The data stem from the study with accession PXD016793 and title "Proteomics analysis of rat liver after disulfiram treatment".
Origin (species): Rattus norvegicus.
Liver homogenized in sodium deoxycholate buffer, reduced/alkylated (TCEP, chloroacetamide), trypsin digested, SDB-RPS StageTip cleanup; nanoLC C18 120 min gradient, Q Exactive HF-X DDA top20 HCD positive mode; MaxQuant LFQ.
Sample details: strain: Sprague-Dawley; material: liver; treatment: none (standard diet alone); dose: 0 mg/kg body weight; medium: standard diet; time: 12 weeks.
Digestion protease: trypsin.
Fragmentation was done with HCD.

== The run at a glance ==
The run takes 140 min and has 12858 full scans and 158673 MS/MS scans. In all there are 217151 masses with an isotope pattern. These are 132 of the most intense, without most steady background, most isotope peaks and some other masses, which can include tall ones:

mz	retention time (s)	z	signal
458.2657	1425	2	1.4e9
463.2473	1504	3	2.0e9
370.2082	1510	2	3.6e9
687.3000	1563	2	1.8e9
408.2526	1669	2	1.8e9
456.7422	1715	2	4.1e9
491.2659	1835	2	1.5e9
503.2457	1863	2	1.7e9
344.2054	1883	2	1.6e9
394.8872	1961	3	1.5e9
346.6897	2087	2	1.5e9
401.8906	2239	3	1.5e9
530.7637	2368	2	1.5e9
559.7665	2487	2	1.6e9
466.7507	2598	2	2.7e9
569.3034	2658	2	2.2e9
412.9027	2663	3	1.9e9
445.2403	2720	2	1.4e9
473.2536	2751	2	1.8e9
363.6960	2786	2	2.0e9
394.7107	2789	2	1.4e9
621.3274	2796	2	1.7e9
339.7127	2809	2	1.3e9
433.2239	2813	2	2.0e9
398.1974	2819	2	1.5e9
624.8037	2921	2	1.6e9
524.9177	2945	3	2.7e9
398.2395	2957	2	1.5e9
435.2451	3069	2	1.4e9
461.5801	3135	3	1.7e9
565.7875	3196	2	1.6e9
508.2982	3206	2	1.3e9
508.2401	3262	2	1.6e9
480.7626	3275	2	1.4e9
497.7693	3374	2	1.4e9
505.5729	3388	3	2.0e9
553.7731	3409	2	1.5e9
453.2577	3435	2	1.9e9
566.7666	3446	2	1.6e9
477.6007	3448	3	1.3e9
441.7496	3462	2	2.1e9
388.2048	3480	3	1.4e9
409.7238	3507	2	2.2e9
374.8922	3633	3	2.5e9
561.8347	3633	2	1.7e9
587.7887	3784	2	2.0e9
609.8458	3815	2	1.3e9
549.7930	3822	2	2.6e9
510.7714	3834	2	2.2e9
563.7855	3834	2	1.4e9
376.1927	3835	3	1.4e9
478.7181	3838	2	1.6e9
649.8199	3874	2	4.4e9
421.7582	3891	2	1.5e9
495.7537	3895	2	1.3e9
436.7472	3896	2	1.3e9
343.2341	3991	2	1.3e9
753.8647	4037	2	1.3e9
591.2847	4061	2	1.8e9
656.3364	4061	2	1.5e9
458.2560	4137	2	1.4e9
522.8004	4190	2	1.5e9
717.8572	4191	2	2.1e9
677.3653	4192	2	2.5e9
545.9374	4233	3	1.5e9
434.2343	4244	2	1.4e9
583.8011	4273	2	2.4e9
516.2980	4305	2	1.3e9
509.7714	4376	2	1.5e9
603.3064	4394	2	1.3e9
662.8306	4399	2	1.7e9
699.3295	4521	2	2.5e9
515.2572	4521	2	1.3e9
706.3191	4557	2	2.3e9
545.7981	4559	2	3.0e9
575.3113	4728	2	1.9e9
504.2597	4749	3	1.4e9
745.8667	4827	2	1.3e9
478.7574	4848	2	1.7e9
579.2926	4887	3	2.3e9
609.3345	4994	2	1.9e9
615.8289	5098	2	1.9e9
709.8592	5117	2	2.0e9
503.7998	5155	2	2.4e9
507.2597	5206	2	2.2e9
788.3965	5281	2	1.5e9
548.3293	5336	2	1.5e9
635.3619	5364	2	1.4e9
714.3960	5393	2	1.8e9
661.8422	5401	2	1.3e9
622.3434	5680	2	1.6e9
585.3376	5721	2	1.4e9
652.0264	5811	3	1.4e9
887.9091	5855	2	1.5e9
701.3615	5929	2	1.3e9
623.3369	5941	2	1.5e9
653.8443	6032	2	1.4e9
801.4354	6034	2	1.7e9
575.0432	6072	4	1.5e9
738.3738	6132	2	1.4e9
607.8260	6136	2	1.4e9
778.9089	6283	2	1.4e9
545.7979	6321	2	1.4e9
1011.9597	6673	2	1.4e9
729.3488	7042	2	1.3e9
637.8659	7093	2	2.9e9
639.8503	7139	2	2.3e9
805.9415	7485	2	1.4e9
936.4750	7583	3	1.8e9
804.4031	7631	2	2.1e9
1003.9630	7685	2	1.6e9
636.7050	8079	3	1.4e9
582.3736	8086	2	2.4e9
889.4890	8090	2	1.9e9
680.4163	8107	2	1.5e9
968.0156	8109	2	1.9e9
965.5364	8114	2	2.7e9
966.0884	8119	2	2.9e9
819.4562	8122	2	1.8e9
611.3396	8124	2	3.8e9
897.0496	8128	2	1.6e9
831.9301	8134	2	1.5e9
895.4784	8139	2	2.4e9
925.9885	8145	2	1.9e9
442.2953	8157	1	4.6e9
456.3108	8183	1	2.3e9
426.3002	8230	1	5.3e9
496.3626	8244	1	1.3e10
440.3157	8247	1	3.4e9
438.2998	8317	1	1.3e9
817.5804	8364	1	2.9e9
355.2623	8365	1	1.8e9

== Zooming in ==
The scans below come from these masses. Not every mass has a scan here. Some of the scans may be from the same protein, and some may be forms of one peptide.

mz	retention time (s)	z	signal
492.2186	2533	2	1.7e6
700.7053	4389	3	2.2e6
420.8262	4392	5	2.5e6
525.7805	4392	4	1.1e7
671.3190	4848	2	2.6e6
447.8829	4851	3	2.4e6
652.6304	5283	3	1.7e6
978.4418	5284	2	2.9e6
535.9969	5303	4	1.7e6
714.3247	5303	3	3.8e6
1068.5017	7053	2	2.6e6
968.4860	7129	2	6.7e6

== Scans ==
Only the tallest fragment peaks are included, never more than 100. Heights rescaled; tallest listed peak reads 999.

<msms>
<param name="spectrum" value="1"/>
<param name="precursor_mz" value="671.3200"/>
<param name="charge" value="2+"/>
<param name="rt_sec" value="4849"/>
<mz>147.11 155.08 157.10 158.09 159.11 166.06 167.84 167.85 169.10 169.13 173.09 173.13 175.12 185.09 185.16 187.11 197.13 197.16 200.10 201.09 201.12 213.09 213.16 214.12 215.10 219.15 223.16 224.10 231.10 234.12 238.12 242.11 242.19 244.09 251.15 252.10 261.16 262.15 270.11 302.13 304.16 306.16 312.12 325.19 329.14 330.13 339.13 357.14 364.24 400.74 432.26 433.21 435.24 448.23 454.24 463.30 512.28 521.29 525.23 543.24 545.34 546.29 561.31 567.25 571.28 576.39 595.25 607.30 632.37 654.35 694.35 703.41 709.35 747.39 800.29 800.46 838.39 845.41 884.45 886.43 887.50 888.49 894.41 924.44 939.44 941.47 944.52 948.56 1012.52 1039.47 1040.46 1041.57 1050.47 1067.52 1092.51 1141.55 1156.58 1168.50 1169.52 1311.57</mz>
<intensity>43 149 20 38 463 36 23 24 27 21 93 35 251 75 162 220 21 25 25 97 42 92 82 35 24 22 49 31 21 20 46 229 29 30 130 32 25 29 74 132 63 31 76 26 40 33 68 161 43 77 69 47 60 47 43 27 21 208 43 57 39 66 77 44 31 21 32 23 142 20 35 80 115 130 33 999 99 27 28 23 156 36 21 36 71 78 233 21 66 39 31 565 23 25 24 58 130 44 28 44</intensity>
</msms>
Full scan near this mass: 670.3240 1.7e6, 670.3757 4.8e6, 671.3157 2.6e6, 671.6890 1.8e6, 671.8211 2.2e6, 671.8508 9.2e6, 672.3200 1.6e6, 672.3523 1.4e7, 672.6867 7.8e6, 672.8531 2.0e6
Interpretation: AEEAGHWLWSR
Probability correct: 99%
Source protein: Plexin-B2 (Plxnb2, A6K7K6)
Peaks accounted for: y1-NH3 at 158.09, a2 at 173.09, y1 at 175.12, b2 at 201.09, y2 at 262.15, a3 at 302.13, b3-H2O at 312.12, b3 at 330.13, y3 at 448.23, y4 at 561.31, a6 at 567.25, y9^2 at 571.28, b6 at 595.25, y5 at 747.39, y6 at 884.45, b8 at 894.41, y7-NH3 at 924.44, y7 at 941.47, y8 at 1012.52, y9 at 1141.55
Probable co-eluting peptide: SVDPGSPASLSGLR, 2+, precursor 671.85. Ions: b2 at 187.11, y4 at 432.26, b6 at 543.24, y5 at 545.34, y6 at 632.37, y7 at 703.41, y8 at 800.46, y9 at 887.50, y10 at 944.52, y11 at 1041.57

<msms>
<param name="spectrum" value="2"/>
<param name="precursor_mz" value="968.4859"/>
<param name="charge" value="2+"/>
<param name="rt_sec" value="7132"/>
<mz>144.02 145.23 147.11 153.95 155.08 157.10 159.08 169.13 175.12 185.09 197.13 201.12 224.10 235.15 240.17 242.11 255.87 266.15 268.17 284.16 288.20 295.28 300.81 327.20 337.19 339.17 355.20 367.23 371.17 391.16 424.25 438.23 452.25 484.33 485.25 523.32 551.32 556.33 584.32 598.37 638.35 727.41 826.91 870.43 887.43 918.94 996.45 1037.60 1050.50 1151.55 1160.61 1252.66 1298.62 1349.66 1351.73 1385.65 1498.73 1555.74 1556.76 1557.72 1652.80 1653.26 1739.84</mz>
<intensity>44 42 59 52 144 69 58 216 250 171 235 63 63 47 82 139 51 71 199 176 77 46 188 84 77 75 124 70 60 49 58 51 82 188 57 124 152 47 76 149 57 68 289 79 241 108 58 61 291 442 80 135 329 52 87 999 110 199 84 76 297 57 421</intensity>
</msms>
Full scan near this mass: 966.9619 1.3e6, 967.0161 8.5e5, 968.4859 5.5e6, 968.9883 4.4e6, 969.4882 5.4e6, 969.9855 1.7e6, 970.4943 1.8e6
Interpretation: VPSPGISFTYC[Carbamidomethyl]ENPVLR
Probability correct: 99%
Source protein: Plexin-B2 (Plxnb2, A6K7K6)
Peaks accounted for: int(PG) at 155.08, int(PS-CO) at 157.10, a2 at 169.13, y1 at 175.12, int(PS) at 185.09, b2 at 197.13, int(IS) at 201.12, int(SPG-H2O) at 224.10, int(SPG) at 242.11, b3-H2O at 266.15, int(PGI) at 268.17, b3 at 284.16, y2 at 288.20, int(SPGI) at 355.20, int(NPVL) at 424.25, b5 at 438.23, int(PSPGI) at 452.25, y4 at 484.33, a6 at 523.32, b6 at 551.32, y5 at 598.37, b7 at 638.35, y6 at 727.41, y14^2 at 826.91, y15^2 at 870.43, y7 at 887.43, y16^2 at 918.94, y8 at 1050.50, y9 at 1151.55, y10 at 1298.62, y11 at 1385.65, y12 at 1498.73, y13 at 1555.74, y14 at 1652.80, y15 at 1739.84

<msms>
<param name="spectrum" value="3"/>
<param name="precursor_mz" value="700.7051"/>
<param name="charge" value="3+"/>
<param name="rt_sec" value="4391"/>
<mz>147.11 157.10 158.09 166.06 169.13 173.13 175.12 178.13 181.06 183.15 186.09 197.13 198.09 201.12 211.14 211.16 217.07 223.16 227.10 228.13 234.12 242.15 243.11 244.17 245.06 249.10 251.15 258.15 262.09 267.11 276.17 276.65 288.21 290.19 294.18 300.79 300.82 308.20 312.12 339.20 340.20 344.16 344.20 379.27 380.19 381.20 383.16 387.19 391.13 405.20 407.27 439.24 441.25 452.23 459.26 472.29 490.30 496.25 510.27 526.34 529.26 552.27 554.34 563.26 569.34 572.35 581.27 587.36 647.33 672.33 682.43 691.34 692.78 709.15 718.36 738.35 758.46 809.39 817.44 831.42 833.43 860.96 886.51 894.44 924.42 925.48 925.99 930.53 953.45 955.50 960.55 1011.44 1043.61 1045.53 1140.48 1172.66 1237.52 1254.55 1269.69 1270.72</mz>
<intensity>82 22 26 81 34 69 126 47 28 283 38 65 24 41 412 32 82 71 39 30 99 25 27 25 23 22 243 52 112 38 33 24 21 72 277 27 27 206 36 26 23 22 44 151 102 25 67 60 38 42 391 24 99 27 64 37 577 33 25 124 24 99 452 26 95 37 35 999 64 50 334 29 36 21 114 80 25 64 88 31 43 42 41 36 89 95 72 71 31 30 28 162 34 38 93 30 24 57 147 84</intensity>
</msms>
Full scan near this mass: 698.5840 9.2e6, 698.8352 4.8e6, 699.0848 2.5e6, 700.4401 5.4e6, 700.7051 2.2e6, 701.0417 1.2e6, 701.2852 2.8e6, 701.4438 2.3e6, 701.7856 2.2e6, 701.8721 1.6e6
Interpretation: LHEVGGTHPELLVAHAYTR
Probability correct: 99%
Source protein: Heme oxygenase 1 (Hmox1, P06762)
Peaks accounted for: y1-NH3 at 158.09, y1 at 175.12, a2 at 223.16, b2 at 251.15, y2 at 276.17, b3 at 380.19, y4 at 510.27, b10^2 at 529.26, y5 at 647.33, y6 at 718.36, y7 at 817.44, b8 at 831.42, y16^2 at 860.96, y17^2 at 925.48, y8 at 930.53, y9 at 1043.61, y10 at 1172.66, y11 at 1269.69
Probable co-eluting peptide: M[Oxidation]NESDAWFEEK, 2+, precursor 701.29. Ions: y1 at 147.11, b2 at 262.09, b3 at 391.13, y3 at 405.20, y4 at 552.27, y5 at 738.35, y6 at 809.39, y7 at 924.42

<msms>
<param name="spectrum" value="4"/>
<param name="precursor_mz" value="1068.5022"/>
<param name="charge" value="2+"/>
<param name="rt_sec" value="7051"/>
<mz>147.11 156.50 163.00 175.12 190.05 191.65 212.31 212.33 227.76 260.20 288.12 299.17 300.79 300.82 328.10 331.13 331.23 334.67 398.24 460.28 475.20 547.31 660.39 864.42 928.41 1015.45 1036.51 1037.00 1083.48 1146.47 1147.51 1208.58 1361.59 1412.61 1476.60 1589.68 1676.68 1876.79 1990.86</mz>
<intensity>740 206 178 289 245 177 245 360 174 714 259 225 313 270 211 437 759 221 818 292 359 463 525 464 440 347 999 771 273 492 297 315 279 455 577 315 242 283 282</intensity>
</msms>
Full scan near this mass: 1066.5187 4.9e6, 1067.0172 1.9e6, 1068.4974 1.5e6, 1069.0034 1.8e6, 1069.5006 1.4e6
Interpretation: [Acetyl]-M[Oxidation]ERPQLDSMSQDLSEALK
Probability correct: 99%
Source protein: Heme oxygenase 1 (Hmox1, P06762)
Peaks accounted for: y1 at 147.11, b1 at 190.05, y2 at 260.20, int(SEA) at 288.12, int(SQD) at 331.13, y3 at 331.23, y4 at 460.28, b3 at 475.20, y5 at 547.31, y6 at 660.39, b7-CH4SO at 864.42, b7 at 928.41, b8 at 1015.45, b9 at 1146.47, y11 at 1208.58, b11 at 1361.59, b12-CH4SO at 1412.61, b12 at 1476.60, b13 at 1589.68, b16 at 1876.79

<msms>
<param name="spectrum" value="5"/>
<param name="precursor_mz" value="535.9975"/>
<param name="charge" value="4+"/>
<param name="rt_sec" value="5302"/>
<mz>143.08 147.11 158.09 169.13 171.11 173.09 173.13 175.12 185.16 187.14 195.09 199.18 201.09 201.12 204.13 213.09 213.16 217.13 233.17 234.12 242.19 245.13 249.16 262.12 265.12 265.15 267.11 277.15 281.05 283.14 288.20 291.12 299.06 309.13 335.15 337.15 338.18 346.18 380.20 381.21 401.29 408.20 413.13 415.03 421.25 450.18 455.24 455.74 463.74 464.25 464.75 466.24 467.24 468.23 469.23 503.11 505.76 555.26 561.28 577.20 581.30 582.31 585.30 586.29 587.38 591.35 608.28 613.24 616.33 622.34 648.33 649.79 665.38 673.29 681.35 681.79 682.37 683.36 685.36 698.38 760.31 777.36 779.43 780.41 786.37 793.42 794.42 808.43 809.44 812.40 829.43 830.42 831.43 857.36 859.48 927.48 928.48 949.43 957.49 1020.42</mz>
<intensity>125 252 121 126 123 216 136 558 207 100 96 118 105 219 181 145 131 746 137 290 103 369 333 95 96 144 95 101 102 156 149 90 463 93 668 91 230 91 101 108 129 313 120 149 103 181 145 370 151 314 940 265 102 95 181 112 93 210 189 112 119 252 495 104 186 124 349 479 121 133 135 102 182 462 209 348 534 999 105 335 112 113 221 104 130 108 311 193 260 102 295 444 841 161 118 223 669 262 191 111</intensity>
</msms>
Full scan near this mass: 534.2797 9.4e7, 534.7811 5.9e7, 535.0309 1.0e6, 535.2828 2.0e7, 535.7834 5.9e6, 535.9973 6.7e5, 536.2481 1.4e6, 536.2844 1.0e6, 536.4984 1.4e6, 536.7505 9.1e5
Interpretation: HGNVFLTSHQYPFYDC[Carbamidomethyl]R
Probability correct: 90%
Source protein: Plexin-B2 (Plxnb2, A6K7K6)
Peaks accounted for: y1-NH3 at 158.09, y1 at 175.12, b2 at 195.09, b3-H2O at 291.12, b3 at 309.13, y2 at 335.15, a4 at 380.20, b4 at 408.20, y3 at 450.18, b5 at 555.26, b10^2 at 561.28, y4 at 613.24, y5 at 760.31, y6 at 857.36, y7 at 1020.42

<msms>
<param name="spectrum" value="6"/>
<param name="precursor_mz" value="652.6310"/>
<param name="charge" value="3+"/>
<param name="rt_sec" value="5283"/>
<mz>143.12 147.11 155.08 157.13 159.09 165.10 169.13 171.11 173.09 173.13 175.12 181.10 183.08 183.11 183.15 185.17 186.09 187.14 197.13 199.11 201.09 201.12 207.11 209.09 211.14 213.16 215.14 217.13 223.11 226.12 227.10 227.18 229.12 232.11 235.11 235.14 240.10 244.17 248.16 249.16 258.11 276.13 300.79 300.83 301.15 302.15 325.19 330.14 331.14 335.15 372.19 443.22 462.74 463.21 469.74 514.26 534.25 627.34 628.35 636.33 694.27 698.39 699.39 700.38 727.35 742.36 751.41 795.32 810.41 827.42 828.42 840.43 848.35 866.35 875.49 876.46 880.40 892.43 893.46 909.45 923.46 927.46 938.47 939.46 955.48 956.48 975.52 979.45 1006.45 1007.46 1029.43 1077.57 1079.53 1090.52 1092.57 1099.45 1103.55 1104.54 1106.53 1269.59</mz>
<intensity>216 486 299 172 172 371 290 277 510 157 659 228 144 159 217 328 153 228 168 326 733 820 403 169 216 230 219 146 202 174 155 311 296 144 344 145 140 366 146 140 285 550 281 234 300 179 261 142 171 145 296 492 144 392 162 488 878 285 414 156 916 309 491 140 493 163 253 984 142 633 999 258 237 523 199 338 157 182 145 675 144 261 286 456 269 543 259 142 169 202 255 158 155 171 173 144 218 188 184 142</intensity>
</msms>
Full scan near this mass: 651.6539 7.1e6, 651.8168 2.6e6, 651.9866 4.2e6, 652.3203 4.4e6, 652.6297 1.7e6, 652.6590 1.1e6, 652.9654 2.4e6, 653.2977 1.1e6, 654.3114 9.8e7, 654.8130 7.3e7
Interpretation: LPVQEC[Carbamidomethyl]LSYATC[Carbamidomethyl]AQC[Carbamidomethyl]R
Probability correct: 99%
Source protein: Plexin-B2 (Plxnb2, A6K7K6)
Peaks accounted for: y1 at 175.12, a2 at 183.15, b2 at 211.14, int(PVQ) at 325.19, y2 at 335.15, y3 at 463.21, y4 at 534.25, y5 at 694.27, b6 at 727.35, y6 at 795.32, b7 at 840.43, y7-H2O at 848.35, y7 at 866.35, b8-H2O at 909.45, b8 at 927.46, y8 at 1029.43, b9 at 1090.52

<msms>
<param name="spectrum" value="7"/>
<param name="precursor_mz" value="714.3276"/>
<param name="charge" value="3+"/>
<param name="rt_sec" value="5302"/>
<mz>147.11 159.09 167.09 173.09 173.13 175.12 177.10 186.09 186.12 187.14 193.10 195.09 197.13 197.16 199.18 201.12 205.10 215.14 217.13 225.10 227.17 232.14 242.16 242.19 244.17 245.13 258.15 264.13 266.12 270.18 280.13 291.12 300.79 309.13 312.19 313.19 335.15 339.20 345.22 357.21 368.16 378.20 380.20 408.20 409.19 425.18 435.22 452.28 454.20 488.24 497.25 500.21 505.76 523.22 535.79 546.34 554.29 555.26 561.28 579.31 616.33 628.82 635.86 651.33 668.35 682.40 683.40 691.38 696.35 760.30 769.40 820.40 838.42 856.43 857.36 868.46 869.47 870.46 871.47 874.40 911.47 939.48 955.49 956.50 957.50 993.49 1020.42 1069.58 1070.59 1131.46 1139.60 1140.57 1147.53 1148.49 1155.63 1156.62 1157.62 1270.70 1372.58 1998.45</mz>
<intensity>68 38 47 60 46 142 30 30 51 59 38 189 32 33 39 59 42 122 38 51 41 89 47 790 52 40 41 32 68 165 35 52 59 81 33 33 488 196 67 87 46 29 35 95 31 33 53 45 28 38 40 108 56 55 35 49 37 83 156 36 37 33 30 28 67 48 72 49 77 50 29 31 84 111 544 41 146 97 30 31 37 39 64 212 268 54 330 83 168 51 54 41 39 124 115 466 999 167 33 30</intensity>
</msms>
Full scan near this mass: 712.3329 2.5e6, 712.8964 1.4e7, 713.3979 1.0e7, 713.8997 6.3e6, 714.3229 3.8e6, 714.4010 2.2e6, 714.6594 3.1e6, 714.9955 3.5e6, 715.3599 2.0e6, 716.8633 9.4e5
Same neutral mass as scan 5, in a different charge state and at about the same time. The peaks in common include scan 5's b4, b5, b10^2, y1, y2, y5, y6 and y7.
Interpretation: HGNVFLTSHQYPFYDC[Carbamidomethyl]R
Probability correct: 99%
Source protein: Plexin-B2 (Plxnb2, A6K7K6)
Peaks accounted for: a2 at 167.09, y1 at 175.12, b2 at 195.09, b3-H2O at 291.12, b3 at 309.13, y2 at 335.15, b4 at 408.20, int(TSHQ) at 454.20, b9-H2O^2 at 488.24, b9^2 at 497.25, int(PFYD) at 523.22, b5 at 555.26, b10^2 at 561.28, b6-NH3 at 651.33, b6 at 668.35, y5 at 760.30, b7 at 769.40, b8-H2O at 838.42, b8 at 856.43, y6 at 857.36, b9 at 993.49, y7 at 1020.42, y8-NH3 at 1131.46, y8 at 1148.49, y10 at 1372.58

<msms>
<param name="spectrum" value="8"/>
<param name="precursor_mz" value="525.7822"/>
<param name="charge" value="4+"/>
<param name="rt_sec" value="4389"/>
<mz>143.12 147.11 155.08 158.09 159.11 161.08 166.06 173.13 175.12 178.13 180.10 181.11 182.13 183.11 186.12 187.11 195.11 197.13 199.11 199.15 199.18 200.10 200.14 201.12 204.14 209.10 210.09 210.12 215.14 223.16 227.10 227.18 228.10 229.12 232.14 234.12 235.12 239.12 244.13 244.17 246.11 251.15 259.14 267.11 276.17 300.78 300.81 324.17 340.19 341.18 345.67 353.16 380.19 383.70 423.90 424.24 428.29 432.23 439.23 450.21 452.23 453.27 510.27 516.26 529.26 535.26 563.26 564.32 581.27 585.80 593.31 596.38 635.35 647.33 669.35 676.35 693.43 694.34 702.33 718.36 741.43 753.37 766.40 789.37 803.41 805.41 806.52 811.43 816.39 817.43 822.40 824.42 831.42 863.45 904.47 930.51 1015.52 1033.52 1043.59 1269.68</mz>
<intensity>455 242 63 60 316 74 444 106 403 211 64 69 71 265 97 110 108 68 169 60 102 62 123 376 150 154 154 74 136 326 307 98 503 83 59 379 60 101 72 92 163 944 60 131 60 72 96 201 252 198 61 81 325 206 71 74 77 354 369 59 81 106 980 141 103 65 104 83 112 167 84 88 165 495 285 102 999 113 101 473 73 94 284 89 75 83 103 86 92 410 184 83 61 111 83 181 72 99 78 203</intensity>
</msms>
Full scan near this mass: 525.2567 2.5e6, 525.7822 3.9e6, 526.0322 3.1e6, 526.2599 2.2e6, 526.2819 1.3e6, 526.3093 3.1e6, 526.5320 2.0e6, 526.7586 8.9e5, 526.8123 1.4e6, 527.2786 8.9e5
The same neutral mass as scan 3, at another charge and at about the same time. Recurring here: scan 3's y2, y4, y5, y6, y7, y8, y9 and y11.
Interpretation: LHEVGGTHPELLVAHAYTR
Probability correct: 99%
Source protein: Heme oxygenase 1 (Hmox1, P06762)
Peaks accounted for: y1-NH3 at 158.09, y1 at 175.12, a2 at 223.16, b2 at 251.15, y2-NH3 at 259.14, y2 at 276.17, y5^2 at 324.17, int(PEL) at 340.19, int(GGTH) at 353.16, b3 at 380.19, y11^3 at 423.90, y11^3 M+1 at 424.24, y3 at 439.23, y4 at 510.27, b10^2 at 529.26, b11^2 at 585.80, b6 at 593.31, y11^2 at 635.35, y5 at 647.33, b7-H2O at 676.35, b7 at 694.34, y6 at 718.36, a8 at 803.41, y15^2 at 811.43, y7 at 817.43, b8 at 831.42, y8 at 930.51, y9 at 1043.59, y11 at 1269.68

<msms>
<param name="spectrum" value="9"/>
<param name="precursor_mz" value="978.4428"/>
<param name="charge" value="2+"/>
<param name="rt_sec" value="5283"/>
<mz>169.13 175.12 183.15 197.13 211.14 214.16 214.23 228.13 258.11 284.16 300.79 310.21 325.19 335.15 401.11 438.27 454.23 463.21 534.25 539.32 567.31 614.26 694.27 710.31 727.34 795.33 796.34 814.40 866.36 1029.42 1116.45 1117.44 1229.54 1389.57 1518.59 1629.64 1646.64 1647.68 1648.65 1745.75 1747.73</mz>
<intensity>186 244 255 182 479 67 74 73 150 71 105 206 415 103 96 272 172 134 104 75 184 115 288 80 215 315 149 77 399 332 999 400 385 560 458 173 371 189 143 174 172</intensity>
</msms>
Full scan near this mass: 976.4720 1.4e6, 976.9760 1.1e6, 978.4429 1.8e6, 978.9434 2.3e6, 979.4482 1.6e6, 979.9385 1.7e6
Same neutral mass as scan 6, in a different charge state and at about the same time. The peaks in common include that scan's y1, y2, y3, y4, y5, y6, y7 and y8.
Interpretation: LPVQEC[Carbamidomethyl]LSYATC[Carbamidomethyl]AQC[Carbamidomethyl]R
Probability correct: 99%
Source protein: Plexin-B2 (Plxnb2, A6K7K6)
Peaks accounted for: int(PV-CO) at 169.13, y1 at 175.12, a2 at 183.15, int(PV) at 197.13, b2 at 211.14, int(VQ) at 228.13, int(QE) at 258.11, b3 at 310.21, int(PVQ) at 325.19, y2 at 335.15, b4 at 438.27, int(PVQE) at 454.23, y3 at 463.21, y4 at 534.25, a5 at 539.32, b5 at 567.31, int(PVQEC[Carbamidomethyl]) at 614.26, y5 at 694.27, b6-NH3 at 710.31, b6 at 727.34, y6 at 795.33, y7 at 866.36, y8 at 1029.42, y9 at 1116.45, y10 at 1229.54, y11 at 1389.57, y12 at 1518.59, y13-NH3 at 1629.64, y14 at 1745.75

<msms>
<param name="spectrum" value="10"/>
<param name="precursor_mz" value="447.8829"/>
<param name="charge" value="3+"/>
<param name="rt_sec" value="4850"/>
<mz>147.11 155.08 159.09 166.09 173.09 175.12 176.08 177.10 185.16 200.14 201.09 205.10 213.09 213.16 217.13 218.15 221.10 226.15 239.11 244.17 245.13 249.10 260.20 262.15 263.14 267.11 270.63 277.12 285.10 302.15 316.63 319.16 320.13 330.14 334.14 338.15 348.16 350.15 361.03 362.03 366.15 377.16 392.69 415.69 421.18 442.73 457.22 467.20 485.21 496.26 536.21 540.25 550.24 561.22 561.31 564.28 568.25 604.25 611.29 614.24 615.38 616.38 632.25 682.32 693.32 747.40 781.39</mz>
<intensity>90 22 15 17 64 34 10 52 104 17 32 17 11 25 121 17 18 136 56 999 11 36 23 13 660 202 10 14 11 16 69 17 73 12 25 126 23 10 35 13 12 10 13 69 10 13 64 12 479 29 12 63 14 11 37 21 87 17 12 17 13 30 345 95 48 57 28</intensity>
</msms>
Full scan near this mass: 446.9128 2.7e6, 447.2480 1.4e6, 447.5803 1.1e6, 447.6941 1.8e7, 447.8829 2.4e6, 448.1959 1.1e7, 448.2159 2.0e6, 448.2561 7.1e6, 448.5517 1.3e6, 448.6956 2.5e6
Same neutral mass as scan 1, in a different charge state and at about the same time. Recurring here: scan 1's b2, y1, y2, y4 and y5.
Interpretation: AEEAGHWLWSR
Probability correct: 90%
Source protein: Plexin-B2 (Plxnb2, A6K7K6)
Peaks accounted for: immonium W at 159.09, a2 at 173.09, y1 at 175.12, b2 at 201.09, y2-NH3 at 245.13, y2 at 262.15, y6^2 at 442.73, y4 at 561.31, y5 at 747.40
Probable co-eluting peptide: LVADFMAK, 2+, precursor 447.74. Ions: y1 at 147.11, b2 at 213.16, y2 at 218.15, y4 at 496.26, y5 at 611.29, y6 at 682.32, y7 at 781.39

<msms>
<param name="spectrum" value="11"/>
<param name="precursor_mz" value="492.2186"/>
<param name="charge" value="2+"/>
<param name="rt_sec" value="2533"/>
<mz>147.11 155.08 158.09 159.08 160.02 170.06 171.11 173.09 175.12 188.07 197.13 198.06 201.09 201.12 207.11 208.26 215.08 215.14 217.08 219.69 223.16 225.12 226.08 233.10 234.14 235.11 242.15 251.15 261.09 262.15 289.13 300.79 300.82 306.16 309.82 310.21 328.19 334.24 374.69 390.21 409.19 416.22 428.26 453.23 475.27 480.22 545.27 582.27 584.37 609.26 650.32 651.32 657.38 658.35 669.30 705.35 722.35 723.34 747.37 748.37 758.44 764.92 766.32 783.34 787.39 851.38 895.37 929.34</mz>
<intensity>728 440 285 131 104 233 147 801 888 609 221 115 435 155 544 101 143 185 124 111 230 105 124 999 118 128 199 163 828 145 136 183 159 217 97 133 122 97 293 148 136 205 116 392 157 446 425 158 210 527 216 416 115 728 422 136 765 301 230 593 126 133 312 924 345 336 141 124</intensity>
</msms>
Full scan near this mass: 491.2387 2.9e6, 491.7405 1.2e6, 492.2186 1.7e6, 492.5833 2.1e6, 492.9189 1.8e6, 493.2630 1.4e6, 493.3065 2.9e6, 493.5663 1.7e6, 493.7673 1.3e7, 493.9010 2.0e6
Interpretation: AENSEFMR
Probability correct: 99%
Source protein: Heme oxygenase 1 (Hmox1, P06762)
Peaks accounted for: y1-NH3 at 158.09, a2 at 173.09, y1 at 175.12, b2 at 201.09, y2-NH3 at 289.13, y2 at 306.16, y3 at 453.23, y4 at 582.27, y5 at 669.30, y6-NH3 at 766.32, y6 at 783.34, y7-NH3 at 895.37

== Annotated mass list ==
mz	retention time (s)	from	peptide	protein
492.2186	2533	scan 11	AENSEFMR	Hmox1
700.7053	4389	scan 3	LHEVGGTHPELLVAHAYTR	Hmox1
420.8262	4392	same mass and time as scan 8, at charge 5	LHEVGGTHPELLVAHAYTR	Hmox1
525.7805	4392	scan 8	LHEVGGTHPELLVAHAYTR	Hmox1
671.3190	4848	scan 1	AEEAGHWLWSR	Plxnb2
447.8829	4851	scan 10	AEEAGHWLWSR	Plxnb2
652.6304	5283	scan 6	LPVQEC[Carbamidomethyl]LSYATC[Carbamidomethyl]AQC[Carbamidomethyl]R	Plxnb2
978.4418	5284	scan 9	LPVQEC[Carbamidomethyl]LSYATC[Carbamidomethyl]AQC[Carbamidomethyl]R	Plxnb2
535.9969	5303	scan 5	HGNVFLTSHQYPFYDC[Carbamidomethyl]R	Plxnb2
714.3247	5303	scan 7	HGNVFLTSHQYPFYDC[Carbamidomethyl]R	Plxnb2
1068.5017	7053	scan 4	[Acetyl]-M[Oxidation]ERPQLDSMSQDLSEALK	Hmox1
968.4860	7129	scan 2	VPSPGISFTYC[Carbamidomethyl]ENPVLR	Plxnb2

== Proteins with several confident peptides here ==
- Scans 1, 2, 5, 6, 7, 9 and 10: 4 peptides of Plexin-B2 (Plxnb2, A6K7K6). These scans cover residues 466-481, 506-516, 602-618 and 973-989 of its 1841 residues.
- Scans 3, 4, 8 and 11: 3 peptides of Heme oxygenase 1 (Hmox1, P06762). These scans cover residues 1-18, 28-35 and 118-136 of its 289 residues.